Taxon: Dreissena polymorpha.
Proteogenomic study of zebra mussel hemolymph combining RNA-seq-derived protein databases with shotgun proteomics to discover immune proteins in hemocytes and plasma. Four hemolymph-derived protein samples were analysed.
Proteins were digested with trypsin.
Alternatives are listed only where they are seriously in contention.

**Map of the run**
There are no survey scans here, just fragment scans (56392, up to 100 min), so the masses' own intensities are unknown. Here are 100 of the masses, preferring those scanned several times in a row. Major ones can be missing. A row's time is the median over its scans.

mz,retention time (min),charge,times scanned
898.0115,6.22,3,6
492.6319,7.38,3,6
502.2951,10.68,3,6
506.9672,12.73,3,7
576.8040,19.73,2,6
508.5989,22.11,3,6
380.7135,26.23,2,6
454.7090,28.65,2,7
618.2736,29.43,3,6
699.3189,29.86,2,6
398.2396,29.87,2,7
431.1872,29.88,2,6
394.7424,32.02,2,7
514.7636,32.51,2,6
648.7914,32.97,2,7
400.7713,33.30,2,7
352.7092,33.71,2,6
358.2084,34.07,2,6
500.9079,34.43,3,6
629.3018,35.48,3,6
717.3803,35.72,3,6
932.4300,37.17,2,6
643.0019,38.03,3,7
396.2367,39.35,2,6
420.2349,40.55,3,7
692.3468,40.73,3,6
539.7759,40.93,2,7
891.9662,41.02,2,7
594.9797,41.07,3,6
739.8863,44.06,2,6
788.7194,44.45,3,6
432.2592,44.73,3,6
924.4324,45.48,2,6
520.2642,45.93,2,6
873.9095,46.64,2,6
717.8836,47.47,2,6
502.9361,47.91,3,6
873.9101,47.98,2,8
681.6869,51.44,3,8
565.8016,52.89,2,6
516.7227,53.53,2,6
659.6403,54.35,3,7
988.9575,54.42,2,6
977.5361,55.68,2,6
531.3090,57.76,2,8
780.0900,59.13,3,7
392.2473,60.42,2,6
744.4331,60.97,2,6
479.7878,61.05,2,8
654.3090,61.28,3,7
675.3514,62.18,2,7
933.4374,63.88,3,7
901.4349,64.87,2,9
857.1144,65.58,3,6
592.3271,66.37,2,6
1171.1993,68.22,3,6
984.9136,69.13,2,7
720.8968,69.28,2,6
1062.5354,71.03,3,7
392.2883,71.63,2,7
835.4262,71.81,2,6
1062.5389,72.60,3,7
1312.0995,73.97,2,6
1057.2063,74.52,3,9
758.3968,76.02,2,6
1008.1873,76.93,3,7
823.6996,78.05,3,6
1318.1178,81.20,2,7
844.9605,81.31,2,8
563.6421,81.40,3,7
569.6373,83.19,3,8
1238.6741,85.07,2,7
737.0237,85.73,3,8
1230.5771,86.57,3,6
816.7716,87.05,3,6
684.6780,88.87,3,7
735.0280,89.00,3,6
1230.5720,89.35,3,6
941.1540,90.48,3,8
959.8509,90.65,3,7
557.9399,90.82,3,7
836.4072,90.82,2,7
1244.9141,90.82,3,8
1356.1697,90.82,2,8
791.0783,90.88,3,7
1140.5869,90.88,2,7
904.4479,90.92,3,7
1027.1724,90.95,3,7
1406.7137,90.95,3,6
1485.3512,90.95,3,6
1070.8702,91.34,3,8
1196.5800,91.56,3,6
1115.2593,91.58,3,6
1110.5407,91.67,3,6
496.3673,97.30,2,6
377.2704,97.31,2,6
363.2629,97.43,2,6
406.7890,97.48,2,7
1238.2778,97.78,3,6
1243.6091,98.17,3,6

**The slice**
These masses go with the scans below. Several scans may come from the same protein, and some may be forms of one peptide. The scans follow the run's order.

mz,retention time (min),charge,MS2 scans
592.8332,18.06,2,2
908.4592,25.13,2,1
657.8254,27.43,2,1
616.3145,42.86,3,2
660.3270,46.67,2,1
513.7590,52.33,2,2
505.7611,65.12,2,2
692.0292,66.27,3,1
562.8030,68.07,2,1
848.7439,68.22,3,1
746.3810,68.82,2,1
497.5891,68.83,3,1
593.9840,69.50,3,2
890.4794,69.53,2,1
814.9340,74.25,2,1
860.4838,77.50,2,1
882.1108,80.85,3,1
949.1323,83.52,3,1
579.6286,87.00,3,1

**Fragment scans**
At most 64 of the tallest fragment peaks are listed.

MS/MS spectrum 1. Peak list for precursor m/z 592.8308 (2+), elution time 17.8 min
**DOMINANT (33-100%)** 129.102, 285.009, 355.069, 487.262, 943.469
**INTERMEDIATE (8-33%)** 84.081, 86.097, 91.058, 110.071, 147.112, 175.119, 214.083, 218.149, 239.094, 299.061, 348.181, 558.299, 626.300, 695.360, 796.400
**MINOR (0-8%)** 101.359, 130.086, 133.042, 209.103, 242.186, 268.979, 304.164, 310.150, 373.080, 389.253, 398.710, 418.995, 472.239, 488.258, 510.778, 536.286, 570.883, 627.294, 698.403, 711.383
Fragment assignments:
- 84.081: immonium K-17
- 86.097: immonium L/I
- 110.071: immonium H
- 175.119: y1
- 242.186: b2
- 310.150: internal-THA
- 348.181: y6^2
- 389.253: b3
- 398.710: y7^2
- 472.239: y8^2
- 487.262: y4
- 536.286: y9^2
- 558.299: y5
- 695.360: y6
- 698.403: b6
- 796.400: y7
- 943.469: y8
ID: LKFTHAPQSR (confidence 0.99)

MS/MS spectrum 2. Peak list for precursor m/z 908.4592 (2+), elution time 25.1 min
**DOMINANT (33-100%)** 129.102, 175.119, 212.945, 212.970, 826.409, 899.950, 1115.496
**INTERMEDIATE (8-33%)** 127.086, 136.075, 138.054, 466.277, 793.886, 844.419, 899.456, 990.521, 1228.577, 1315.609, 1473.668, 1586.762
Fragment assignments:
- 136.075: immonium Y
- 175.119: y1
- 466.277: y3
- 793.886: y15^2
- 826.409: y7
- 844.419: y16^2
- 899.456: parent-18^2
- 899.950: parent-17^2
- 990.521: b10
- 1115.496: y10
- 1228.577: y11
- 1315.609: y12
- 1473.668: y14
- 1586.762: y15
ID: KTLGTSISSDTSGDYKR (confidence 0.99)

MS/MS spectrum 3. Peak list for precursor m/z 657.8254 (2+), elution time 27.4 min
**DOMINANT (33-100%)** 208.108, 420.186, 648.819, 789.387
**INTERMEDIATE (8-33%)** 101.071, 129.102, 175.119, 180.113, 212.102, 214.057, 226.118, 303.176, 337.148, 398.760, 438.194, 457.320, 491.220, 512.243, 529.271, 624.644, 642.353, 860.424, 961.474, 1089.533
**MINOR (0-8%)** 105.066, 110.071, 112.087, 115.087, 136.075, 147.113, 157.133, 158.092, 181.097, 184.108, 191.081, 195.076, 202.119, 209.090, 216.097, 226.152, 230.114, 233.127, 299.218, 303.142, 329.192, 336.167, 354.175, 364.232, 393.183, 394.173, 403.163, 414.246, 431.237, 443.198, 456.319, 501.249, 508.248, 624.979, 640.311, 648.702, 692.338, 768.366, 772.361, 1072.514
Fragment assignments:
- 101.071: a1
- 112.087: immonium R-17
- 136.075: immonium Y
- 158.092: y1-17
- 175.119: y1
- 202.119: internal-QT-28
- 208.108: b2-18
- 209.090: b2-17
- 212.102: internal-QT-18
- 226.118: b2
- 230.114: internal-QT
- 303.176: y3
- 336.167: b3-18
- 337.148: b3-17
- 354.175: b3
- 438.194: b4-17
- 508.248: b5-18
- 512.243: y5-17
- 529.271: y5
- 648.819: parent-18^2
- 692.338: y6
- 768.366: b7-18
- 772.361: y7-17
- 789.387: y7
- 860.424: y8
- 961.474: y9
- 1072.514: y10-17
- 1089.533: y10
ID: QPQTAPYPEGAR (confidence 0.99)

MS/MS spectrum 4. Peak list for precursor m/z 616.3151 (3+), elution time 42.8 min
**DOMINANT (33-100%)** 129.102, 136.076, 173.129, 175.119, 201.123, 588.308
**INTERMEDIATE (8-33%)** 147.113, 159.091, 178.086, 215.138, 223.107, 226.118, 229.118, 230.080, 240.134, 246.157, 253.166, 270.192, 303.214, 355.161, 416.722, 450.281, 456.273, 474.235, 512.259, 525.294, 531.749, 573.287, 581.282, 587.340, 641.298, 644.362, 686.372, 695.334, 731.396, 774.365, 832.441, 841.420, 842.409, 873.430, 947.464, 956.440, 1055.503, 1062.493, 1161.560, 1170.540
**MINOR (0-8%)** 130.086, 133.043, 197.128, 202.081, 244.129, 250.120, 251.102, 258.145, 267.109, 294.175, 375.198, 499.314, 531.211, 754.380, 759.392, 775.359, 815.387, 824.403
Fragment assignments:
- 173.129: a2
- 175.119: y1
- 201.123: b2
- 294.175: y4^2
- 303.214: y2
- 416.722: y7^2
- 450.281: y3
- 474.235: y8^2
- 531.749: y9^2
- 573.287: b5
- 581.282: y10^2
- 587.340: y4
- 644.362: y5
- 686.372: b6
- 695.334: y12^2
- 731.396: y6
- 759.392: y13^2
- 815.387: y14-17^2
- 832.441: y7
- 947.464: y8
- 1062.493: y9
- 1161.560: y10
ID: SLEKDIVDDTSGHFKR (confidence 0.99)

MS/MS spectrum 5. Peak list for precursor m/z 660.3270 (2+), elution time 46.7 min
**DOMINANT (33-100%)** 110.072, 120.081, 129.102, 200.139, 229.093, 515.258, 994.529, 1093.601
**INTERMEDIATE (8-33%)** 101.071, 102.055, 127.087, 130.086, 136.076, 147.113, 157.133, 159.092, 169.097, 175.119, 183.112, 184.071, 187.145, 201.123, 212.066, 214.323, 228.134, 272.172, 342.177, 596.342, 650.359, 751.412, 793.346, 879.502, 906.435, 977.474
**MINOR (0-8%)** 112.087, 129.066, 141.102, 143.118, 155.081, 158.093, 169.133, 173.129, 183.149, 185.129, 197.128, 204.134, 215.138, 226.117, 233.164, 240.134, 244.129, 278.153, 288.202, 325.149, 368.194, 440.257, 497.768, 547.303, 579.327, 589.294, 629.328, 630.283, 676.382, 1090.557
Fragment assignments:
- 102.055: immonium E
- 112.087: immonium R-17
- 136.076: immonium Y
- 158.093: y1-17
- 175.119: y1
- 212.066: b2-17
- 229.093: b2
- 325.149: b3-17
- 342.177: b3
- 515.258: y5
- 630.283: y6
- 793.346: y7
- 906.435: y8
- 977.474: y9
- 1090.557: y10
ID: NNLALYDGPEGR picked at isotope +1 (confidence 0.99)

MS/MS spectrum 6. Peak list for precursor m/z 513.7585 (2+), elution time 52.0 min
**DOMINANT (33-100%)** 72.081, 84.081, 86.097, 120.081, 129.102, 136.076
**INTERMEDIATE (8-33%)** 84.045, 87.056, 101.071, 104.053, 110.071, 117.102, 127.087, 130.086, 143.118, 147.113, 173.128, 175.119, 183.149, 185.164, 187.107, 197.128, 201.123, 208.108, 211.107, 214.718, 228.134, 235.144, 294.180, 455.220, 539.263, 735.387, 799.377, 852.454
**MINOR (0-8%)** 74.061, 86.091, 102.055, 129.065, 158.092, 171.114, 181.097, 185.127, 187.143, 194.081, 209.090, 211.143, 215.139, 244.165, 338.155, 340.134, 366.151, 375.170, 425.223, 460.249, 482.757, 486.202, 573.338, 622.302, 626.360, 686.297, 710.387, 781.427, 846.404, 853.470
Fragment assignments:
- 72.081: immonium V
- 84.045: immonium Q-17
- 84.081: immonium K-17
- 86.097: immonium L/I
- 87.056: immonium N
- 101.071: immonium Q
- 104.053: immonium M
- 120.081: immonium F
- 129.102: y1-18
- 130.086: y1-17
- 147.113: y1
- 211.107: b2-17
- 228.134: b2
- 294.180: y2
- 375.170: internal-IM[Oxidation]N
- 425.223: y3
- 539.263: y4
- 622.302: y5-64
- 686.297: y5
- 735.387: y6-64
- 799.377: y6
ID: VQIM[Oxidation]NMFK (confidence 0.99)

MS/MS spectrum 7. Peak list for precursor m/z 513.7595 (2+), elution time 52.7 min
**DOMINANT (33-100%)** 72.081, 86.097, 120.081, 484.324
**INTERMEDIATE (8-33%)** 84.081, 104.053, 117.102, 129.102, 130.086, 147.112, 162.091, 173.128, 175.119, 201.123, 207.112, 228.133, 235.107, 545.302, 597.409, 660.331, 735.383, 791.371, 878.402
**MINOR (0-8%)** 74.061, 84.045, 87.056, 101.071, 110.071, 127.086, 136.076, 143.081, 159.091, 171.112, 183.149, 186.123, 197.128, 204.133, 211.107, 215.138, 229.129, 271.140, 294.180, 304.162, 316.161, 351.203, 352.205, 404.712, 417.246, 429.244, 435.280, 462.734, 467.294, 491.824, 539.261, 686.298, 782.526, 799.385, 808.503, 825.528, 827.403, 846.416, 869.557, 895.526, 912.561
Same precursor as scan 6. Recurring here: scan 6's b2, y1, y2, y4, y5 and y6.
Fragment assignments:
- 72.081: immonium V
- 84.045: immonium Q-17
- 84.081: immonium K-17
- 86.097: immonium L/I
- 87.056: immonium N
- 101.071: immonium Q
- 104.053: immonium M
- 120.081: immonium F
- 129.102: y1-18
- 130.086: y1-17
- 147.112: y1
- 211.107: b2-17
- 228.133: b2
- 294.180: y2
- 539.261: y4
- 686.298: y5
- 735.383: y6-64
- 799.385: y6
ID: VQIM[Oxidation]NMFK (confidence 0.95); or VQIMNM[Oxidation]FK (confidence 0.05)
Localization is not certain.

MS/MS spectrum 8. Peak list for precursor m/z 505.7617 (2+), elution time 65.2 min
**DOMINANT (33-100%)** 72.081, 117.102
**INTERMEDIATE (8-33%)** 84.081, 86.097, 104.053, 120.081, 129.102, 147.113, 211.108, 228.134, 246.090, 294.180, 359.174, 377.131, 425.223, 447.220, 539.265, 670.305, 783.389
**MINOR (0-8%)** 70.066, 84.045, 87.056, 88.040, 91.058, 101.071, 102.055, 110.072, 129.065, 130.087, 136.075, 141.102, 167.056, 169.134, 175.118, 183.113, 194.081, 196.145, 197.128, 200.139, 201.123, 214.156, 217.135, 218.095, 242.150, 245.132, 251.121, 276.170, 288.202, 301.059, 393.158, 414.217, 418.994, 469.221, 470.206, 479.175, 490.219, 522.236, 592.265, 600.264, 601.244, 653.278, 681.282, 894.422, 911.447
Compared with scan 6, the neutral mass is about 15.99 Da lighter. Recurring here: that scan's b2, y1, y2, y3 and y4. Moved by the same mass: scan 6's y5 to 670.305, y6 to 783.389.
Fragment assignments:
- 72.081: immonium V
- 84.045: immonium Q-17
- 84.081: immonium K-17
- 86.097: immonium L/I
- 87.056: immonium N
- 101.071: immonium Q
- 104.053: immonium M
- 120.081: immonium F
- 129.102: y1-18
- 130.087: y1-17
- 147.113: y1
- 200.139: a2
- 211.108: b2-17
- 214.156: internal-QI-28
- 217.135: internal-IM-28
- 218.095: internal-MN-28
- 228.134: b2
- 242.150: internal-QI
- 245.132: internal-IM
- 246.090: internal-MN
- 276.170: y2-18
- 294.180: y2
- 359.174: internal-IMN
- 377.131: internal-MNM
- 393.158: internal-NMF
- 425.223: y3
- 490.219: internal-IMNM
- 522.236: y4-17
- 539.265: y4
- 653.278: y5-17
- 670.305: y5
- 783.389: y6
- 894.422: y7-17
- 911.447: y7
ID: VQIMNMFK (confidence 0.99)

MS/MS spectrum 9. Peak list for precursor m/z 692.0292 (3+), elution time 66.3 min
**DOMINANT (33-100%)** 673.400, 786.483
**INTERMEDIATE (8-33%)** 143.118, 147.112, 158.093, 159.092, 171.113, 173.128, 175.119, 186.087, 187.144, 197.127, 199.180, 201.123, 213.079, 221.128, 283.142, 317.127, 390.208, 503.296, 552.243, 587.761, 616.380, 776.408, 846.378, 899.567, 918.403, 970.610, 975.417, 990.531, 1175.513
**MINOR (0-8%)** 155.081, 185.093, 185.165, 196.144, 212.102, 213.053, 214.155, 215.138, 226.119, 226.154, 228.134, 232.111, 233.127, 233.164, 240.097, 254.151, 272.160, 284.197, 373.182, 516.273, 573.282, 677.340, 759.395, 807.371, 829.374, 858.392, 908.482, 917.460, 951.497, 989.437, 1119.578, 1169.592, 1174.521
Fragment assignments:
- 143.118: internal-IG-28
- 158.093: a2
- 171.113: internal-IG
- 173.128: internal-IS-28
- 175.119: y1
- 186.087: b2
- 201.123: internal-IS
- 284.197: internal-IIG
- 317.127: b3
- 373.182: y3-17
- 390.208: y3
- 503.296: y4
- 552.243: b11^2
- 573.282: b6
- 587.761: b12^2
- 616.380: y5
- 673.400: y6
- 786.483: y7
- 846.378: b9
- 899.567: y8
- 970.610: y9
- 975.417: b10
- 1174.521: b12
ID: NAMKGAGTDEQAIIGIISQR picked at isotope +1 (confidence 0.99)

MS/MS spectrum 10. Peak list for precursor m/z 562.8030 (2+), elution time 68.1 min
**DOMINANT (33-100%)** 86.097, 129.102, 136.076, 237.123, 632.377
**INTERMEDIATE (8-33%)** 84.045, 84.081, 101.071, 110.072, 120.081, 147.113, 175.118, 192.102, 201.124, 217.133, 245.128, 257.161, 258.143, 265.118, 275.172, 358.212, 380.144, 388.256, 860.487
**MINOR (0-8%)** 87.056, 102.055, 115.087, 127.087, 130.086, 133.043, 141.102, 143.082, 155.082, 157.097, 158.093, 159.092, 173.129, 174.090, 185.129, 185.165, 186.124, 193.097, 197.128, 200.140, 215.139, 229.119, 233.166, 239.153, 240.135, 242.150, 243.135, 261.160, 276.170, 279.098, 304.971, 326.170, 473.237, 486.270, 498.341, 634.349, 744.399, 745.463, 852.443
Fragment assignments:
- 84.045: immonium Q-17
- 84.081: immonium K-17
- 86.097: immonium L/I
- 101.071: immonium Q
- 120.081: immonium F
- 129.102: y1-18
- 130.086: y1-17
- 136.076: immonium Y
- 147.113: y1
- 201.124: internal-DI-28
- 217.133: internal-PF-28
- 229.119: internal-DI
- 233.166: internal-FI-28
- 237.123: a2
- 242.150: internal-IQ
- 245.128: internal-PF
- 257.161: y2-18
- 258.143: y2-17
- 261.160: internal-FI
- 265.118: b2
- 275.172: y2
- 279.098: internal-YD
- 326.170: internal-DIP
- 358.212: internal-IPF
- 380.144: b3
- 388.256: y3
- 473.237: internal-DIPF
- 486.270: internal-PFIQ
- 632.377: y5
- 745.463: y6
- 860.487: y7
ID: TYDIPFIQK (confidence 0.99)

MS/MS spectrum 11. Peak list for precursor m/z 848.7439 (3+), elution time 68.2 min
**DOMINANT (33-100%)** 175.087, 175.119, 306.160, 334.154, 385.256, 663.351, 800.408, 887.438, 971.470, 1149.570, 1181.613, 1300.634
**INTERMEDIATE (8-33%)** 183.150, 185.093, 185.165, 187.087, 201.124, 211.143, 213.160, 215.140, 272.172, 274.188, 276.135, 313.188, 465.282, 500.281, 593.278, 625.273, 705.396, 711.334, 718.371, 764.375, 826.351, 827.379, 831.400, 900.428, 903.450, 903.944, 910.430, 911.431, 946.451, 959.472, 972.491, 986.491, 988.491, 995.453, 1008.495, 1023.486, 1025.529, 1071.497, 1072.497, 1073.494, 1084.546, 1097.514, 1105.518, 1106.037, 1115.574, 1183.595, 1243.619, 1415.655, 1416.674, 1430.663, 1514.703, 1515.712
Fragment assignments:
- 175.119: y1
- 183.150: internal-LP-28
- 211.143: internal-LP
- 272.172: y2
- 276.135: internal-FQ
- 306.160: a2
- 334.154: b2
- 385.256: y3
- 500.281: y4
- 663.351: y5
- 800.408: y6
- 887.438: y7
- 903.450: y15^2
- 903.944: y15^2 13C
- 959.472: y16-17^2
- 986.491: y8
- 1023.486: y17-17^2
- 1105.518: y18^2
- 1243.619: y10
- 1300.634: y11
- 1415.655: y12
- 1514.703: y13
- 1515.712: y13 13C
ID: FWFQEYKVDGEQVSHYDLPR picked at isotope +1 (confidence 0.98)

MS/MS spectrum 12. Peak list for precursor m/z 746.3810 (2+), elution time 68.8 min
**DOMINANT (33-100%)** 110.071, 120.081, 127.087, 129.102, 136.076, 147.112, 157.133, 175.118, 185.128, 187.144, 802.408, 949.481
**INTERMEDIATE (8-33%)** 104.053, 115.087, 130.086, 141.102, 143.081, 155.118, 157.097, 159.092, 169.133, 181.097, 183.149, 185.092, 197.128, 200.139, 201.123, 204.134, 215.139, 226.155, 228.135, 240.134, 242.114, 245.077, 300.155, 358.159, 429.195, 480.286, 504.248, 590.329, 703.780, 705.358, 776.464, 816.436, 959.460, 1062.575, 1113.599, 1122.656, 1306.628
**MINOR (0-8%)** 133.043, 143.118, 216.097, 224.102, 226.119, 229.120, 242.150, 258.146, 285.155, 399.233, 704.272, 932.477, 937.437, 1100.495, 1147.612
Fragment assignments:
- 120.081: immonium F
- 129.102: y1-18
- 130.086: y1-17
- 147.112: y1
- 157.133: a2
- 159.092: immonium W
- 185.128: b2
- 258.146: y2-18
- 300.155: b3
- 358.159: internal-LDE
- 429.195: b4
- 590.329: y4
- 705.358: y5
- 802.408: y6
- 949.481: y7
- 1306.628: y10
ID: ALDELFPDWKEK picked at isotope +1 (confidence 0.99)

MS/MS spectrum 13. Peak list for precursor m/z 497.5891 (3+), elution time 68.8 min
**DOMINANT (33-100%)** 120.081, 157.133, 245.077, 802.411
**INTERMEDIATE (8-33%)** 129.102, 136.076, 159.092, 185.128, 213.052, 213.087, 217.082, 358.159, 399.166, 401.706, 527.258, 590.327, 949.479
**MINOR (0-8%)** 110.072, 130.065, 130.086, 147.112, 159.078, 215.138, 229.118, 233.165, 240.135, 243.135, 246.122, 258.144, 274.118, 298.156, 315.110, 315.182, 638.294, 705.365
Fragment assignments:
- 120.081: immonium F
- 129.102: y1-18
- 130.086: y1-17
- 147.112: y1
- 157.133: a2
- 159.092: immonium W
- 185.128: b2
- 213.087: internal-PD
- 215.138: internal-EL-28
- 217.082: internal-DE-28
- 229.118: internal-LD
- 243.135: internal-EL
- 245.077: internal-DE
- 258.144: y2-18
- 315.182: internal-WK
- 358.159: internal-LDE
- 399.166: internal-PDW
- 401.706: y6^2
- 527.258: internal-PDWK
- 590.327: y4
- 705.365: y5
- 802.411: y6
- 949.479: y7
ID: ALDELFPDWKEK (confidence 0.99)

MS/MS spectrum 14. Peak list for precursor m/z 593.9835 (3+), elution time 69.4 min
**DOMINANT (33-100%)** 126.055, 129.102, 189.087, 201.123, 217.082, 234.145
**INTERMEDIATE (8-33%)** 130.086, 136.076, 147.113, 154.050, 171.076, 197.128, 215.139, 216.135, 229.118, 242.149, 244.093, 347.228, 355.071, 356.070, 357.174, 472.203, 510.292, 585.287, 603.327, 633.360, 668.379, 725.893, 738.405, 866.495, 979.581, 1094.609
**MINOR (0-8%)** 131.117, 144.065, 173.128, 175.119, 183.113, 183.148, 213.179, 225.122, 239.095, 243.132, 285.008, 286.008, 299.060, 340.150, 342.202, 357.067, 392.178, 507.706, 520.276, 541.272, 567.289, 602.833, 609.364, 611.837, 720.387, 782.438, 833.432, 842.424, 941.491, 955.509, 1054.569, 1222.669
Fragment assignments:
- 129.102: y1-18
- 130.086: y1-17
- 136.076: immonium Y
- 147.113: y1
- 173.128: internal-LS-28
- 183.113: internal-LS-18
- 189.087: a2
- 201.123: internal-LS
- 215.139: internal-EI-28
- 216.135: y2-18
- 217.082: b2
- 225.122: internal-EI-18
- 229.118: internal-ID
- 234.145: y2
- 242.149: internal-LQ
- 243.132: internal-EI
- 244.093: internal-QD
- 342.202: internal-IDL
- 347.228: y3
- 357.174: internal-DLQ
- 392.178: internal-EVY
- 472.203: internal-DLQD
- 510.292: y4
- 520.276: internal-KEVY
- 602.833: y10-18^2
- 603.327: y10-17^2
- 609.364: y5
- 611.837: y10^2
- 668.379: y11^2
- 720.387: y6-18
- 725.893: y12^2
- 738.405: y6
- 782.438: y13^2
- 866.495: y7
- 979.581: y8
- 1094.609: y9
- 1222.669: y10
ID: SEIDLQDIKEVYLSK (confidence 0.99)

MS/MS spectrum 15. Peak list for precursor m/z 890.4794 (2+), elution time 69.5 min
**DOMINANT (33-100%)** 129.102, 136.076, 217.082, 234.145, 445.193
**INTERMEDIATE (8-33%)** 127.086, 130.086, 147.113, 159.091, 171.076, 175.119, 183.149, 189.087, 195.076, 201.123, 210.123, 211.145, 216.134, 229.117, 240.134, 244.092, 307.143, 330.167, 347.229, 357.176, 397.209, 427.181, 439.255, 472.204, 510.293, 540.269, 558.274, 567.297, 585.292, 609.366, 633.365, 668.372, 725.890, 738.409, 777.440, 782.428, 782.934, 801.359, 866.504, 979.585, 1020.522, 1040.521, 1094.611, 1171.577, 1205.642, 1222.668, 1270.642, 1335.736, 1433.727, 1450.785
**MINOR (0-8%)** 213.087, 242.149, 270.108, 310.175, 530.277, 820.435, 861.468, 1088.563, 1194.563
The same neutral mass as scan 14, at another charge and at about the same time. Shared peaks include that scan's y6, y7, y8, y9, y10, y11^2, y12^2 and y13^2.
Fragment assignments:
- 129.102: y1-18
- 130.086: y1-17
- 136.076: immonium Y
- 147.113: y1
- 189.087: a2
- 201.123: internal-LS
- 216.134: y2-18
- 217.082: b2
- 229.117: internal-ID
- 234.145: y2
- 242.149: internal-LQ
- 244.092: internal-QD
- 330.167: b3
- 347.229: y3
- 357.176: internal-DLQ
- 427.181: b4-18
- 445.193: b4
- 472.204: internal-DLQD
- 510.293: y4
- 540.269: b5-18
- 558.274: b5
- 609.366: y5
- 668.372: y11^2
- 725.890: y12^2
- 738.409: y6
- 782.428: y13^2
- 782.934: y13^2 13C
- 801.359: b7
- 866.504: y7
- 979.585: y8
- 1094.611: y9
- 1171.577: b10
- 1205.642: y10-17
- 1222.668: y10
- 1270.642: b11
- 1335.736: y11
- 1433.727: b12
- 1450.785: y12
ID: SEIDLQDIKEVYLSK (confidence 0.90)

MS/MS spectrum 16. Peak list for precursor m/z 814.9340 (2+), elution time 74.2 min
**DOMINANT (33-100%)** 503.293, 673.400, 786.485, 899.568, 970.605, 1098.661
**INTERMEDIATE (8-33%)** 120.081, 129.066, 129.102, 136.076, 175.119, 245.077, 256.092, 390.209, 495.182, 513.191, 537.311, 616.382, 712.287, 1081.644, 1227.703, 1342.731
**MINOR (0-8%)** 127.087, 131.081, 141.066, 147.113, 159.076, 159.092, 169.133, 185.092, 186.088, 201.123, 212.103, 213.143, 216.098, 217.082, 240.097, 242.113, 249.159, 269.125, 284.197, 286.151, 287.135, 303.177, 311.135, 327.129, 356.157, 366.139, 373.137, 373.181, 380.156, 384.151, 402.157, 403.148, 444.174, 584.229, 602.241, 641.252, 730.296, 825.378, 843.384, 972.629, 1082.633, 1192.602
Fragment assignments:
- 129.066: b2
- 131.081: internal-GT-28
- 141.066: internal-GT-18
- 159.076: internal-GT
- 175.119: y1
- 186.088: b3
- 201.123: internal-IS
- 216.098: internal-SQ
- 217.082: internal-TD
- 245.077: internal-DE
- 269.125: b4-18
- 284.197: internal-IIG
- 286.151: y2-17
- 287.135: b4
- 303.177: y2
- 373.137: internal-DEQ
- 373.181: y3-17
- 384.151: b5-18
- 390.209: y3
- 402.157: b5
- 403.148: internal-GTDE
- 444.174: internal-DEQA
- 503.293: y4
- 513.191: b6-18
- 616.382: y5
- 641.252: b7-18
- 673.400: y6
- 712.287: b8-18
- 730.296: b8
- 786.485: y7
- 825.378: b9-18
- 843.384: b9
- 899.568: y8
- 970.605: y9
- 1081.644: y10-17
- 1098.661: y10
- 1227.703: y11
- 1342.731: y12
ID: GAGTDEQAIIGIISQR (confidence 0.99)

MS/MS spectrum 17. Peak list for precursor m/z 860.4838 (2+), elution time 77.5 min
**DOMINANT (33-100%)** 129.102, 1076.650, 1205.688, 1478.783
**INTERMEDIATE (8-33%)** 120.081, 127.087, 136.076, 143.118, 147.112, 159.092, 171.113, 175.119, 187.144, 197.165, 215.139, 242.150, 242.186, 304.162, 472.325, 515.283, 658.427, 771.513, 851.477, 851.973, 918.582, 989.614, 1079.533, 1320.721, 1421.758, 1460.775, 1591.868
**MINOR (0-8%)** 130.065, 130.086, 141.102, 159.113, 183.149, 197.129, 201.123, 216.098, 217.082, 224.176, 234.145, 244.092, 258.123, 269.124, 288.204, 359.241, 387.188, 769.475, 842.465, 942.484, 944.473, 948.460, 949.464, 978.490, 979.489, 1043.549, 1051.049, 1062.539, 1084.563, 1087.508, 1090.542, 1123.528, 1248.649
Fragment assignments:
- 120.081: immonium F
- 143.118: internal-LG-28
- 171.113: internal-LG
- 175.119: y1
- 201.123: internal-LS
- 217.082: internal-TD
- 224.176: b2-18
- 242.186: b2
- 288.204: y2
- 359.241: y3
- 387.188: internal-LGTD
- 472.325: y4
- 515.283: b5
- 658.427: y6
- 771.513: y7
- 851.477: parent-18^2
- 851.973: parent-17^2
- 918.582: y8
- 949.464: b9
- 989.614: y9
- 1062.539: b10
- 1076.650: y10
- 1205.688: y11
- 1248.649: b12
- 1320.721: y12
- 1421.758: y13
- 1460.775: y14-18
- 1478.783: y14
- 1591.868: y15
ID: KLGTDESAFLSVLAIR (confidence 0.99)

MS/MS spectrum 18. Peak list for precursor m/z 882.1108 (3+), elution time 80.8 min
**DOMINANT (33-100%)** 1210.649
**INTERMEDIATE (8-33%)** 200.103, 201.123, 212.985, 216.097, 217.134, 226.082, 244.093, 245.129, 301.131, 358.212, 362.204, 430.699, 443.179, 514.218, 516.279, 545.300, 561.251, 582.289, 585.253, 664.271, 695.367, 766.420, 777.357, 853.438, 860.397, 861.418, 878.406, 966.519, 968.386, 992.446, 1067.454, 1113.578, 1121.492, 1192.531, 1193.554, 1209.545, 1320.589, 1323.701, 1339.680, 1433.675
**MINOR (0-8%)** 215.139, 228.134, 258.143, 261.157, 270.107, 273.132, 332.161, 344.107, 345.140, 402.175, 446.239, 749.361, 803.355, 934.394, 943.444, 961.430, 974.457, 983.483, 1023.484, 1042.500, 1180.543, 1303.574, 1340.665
Fragment assignments:
- 200.103: internal-AQ
- 201.123: internal-IS
- 215.139: internal-IT
- 216.097: internal-TN
- 217.134: internal-PF-28
- 226.082: internal-NE-18
- 244.093: internal-NE
- 245.129: internal-PF
- 258.143: y2-17
- 273.132: a2
- 301.131: b2
- 345.140: internal-TNE
- 358.212: internal-IPF
- 362.204: y3
- 402.175: b3
- 430.699: b7-18^2
- 516.279: internal-PFISA
- 561.251: b9^2
- 582.289: y5
- 664.271: b5
- 695.367: y6
- 749.361: a6
- 766.420: y7
- 777.357: b6
- 853.438: y8
- 860.397: b7-18
- 878.406: b7
- 966.519: y9
- 992.446: b8
- 1113.578: y10
- 1121.492: b9
- 1192.531: b10
- 1210.649: y11
- 1303.574: b11-17
- 1320.589: b11
- 1433.675: b12
ID: HYTFDITNEAQIPFISAIGYSQK picked at isotope +1 (confidence 0.99)

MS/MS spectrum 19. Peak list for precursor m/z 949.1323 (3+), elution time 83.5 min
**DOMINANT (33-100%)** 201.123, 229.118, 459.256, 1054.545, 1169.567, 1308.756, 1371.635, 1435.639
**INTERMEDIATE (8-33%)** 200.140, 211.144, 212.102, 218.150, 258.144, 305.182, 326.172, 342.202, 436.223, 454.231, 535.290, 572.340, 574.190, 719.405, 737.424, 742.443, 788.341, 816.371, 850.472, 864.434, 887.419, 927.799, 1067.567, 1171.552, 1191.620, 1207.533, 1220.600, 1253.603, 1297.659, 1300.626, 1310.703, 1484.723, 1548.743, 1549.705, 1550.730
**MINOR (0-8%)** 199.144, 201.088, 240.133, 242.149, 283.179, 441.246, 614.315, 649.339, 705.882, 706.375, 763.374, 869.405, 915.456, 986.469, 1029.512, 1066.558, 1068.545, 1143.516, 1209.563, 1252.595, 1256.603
Fragment assignments:
- 200.140: y2-18
- 201.123: a2
- 218.150: y2
- 229.118: b2
- 305.182: y3
- 342.202: b3
- 436.223: y4
- 535.290: y5
- 649.339: y12^2
- 705.882: y13^2
- 719.405: y7
- 887.419: b16-18^2
- 927.799: parent-64^3
- 1029.512: b9
- 1054.545: y10
- 1169.567: y11
- 1220.600: y23-64^2
- 1252.595: y23^2
- 1256.603: b12-64
- 1297.659: y12
- 1300.626: y24-17^2
- 1371.635: b13-64
- 1435.639: b13
- 1484.723: b14-64
ID: DILSSIDREM[Oxidation]SGDLKDGFMALVMSAK (confidence 0.90)

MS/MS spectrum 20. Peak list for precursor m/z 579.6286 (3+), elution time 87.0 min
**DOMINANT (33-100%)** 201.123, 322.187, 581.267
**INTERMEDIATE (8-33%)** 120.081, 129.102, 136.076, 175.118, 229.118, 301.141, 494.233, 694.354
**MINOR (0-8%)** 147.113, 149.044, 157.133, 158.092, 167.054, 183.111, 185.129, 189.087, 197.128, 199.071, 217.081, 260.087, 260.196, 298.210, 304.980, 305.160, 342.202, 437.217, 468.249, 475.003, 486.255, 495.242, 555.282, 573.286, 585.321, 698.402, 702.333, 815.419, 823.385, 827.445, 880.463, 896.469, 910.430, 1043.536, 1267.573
Fragment assignments:
- 120.081: immonium F
- 158.092: y1-17
- 175.118: y1
- 189.087: internal-ES-28
- 199.071: internal-ES-18
- 201.123: a2
- 217.081: internal-ES
- 229.118: b2
- 260.087: internal-SGD
- 305.160: y2-17
- 322.187: y2
- 342.202: b3
- 437.217: y3
- 486.255: internal-KDLE
- 494.233: y4
- 581.267: y5
- 585.321: b5
- 694.354: y6
- 698.402: b6
- 823.385: y7
- 827.445: b7
- 896.469: b8-18
- 910.430: y8
- 1043.536: b9
- 1267.573: y11
ID: DLIKDLESELSGDFR (confidence 0.99)

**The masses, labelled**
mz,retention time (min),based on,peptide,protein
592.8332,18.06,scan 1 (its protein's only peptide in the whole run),LKFTHAPQSR,Uncharacterized protein (A0A9D4GQT9) (rests on one peptide)
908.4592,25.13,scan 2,KTLGTSISSDTSGDYKR,Annexin (A0A9D4RP24)
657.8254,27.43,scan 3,QPQTAPYPEGAR,ADAM10 endopeptidase (A0A9D4M5B7)
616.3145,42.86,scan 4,SLEKDIVDDTSGHFKR,Annexin (A0A9D4RP24)
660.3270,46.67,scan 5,NNLALYDGPEGR picked at isotope +1,Electron transfer flavoprotein-ubiquinone oxidoreductase (A0A9D4KPP5)
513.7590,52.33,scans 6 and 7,VQIM[Oxidation]NMFK,Annexin (A0A9D4RP24)
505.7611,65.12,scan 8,VQIMNMFK,Annexin (A0A9D4RP24)
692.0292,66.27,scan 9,NAMKGAGTDEQAIIGIISQR picked at isotope +1,Annexin (A0A9D4RP24)
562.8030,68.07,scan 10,TYDIPFIQK,Solute carrier family 23 member 2 (A0A9D4C9S1)
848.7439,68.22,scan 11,FWFQEYKVDGEQVSHYDLPR picked at isotope +1,Uncharacterized protein (A0A9D4HWH5)
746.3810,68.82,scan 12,ALDELFPDWKEK picked at isotope +1,Electron transfer flavoprotein-ubiquinone oxidoreductase (A0A9D4KPP5)
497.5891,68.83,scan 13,ALDELFPDWKEK,Electron transfer flavoprotein-ubiquinone oxidoreductase (A0A9D4KPP5)
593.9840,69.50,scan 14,SEIDLQDIKEVYLSK,Annexin (A0A9D4RP24)
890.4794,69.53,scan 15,SEIDLQDIKEVYLSK,Annexin (A0A9D4RP24)
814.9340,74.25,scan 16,GAGTDEQAIIGIISQR,Annexin (A0A9D4RP24)
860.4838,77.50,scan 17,KLGTDESAFLSVLAIR,Annexin (A0A9D4RP24)
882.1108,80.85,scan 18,HYTFDITNEAQIPFISAIGYSQK picked at isotope +1,Uncharacterized protein (A0A9D4HWH5)
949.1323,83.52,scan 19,DILSSIDREM[Oxidation]SGDLKDGFMALVMSAK,Annexin (A0A9D4RP24)
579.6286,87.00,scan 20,DLIKDLESELSGDFR,Annexin (A0A9D4RP24)

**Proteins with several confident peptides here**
- Scans 2, 4, 6, 7, 8, 9, 14, 15, 16, 17, 19 and 20: 9 peptides of Annexin (DPMN_036687, A0A9D4RP24). These scans cover residues 25-44, 50-57, 63-77, 135-150, 199-214, 233-258, 290-304 and 307-323 of its 331 residues.
- Scans 5, 12 and 13: 2 peptides of Electron transfer flavoprotein-ubiquinone oxidoreductase (DPMN_116365, A0A9D4KPP5). These scans cover residues 13-24 and 437-448 of its 506 residues.
- Scans 11 and 18: 2 peptides of Uncharacterized protein (DPMN_044458, A0A9D4HWH5). These scans cover residues 478-500 and 601-620 of its 793 residues.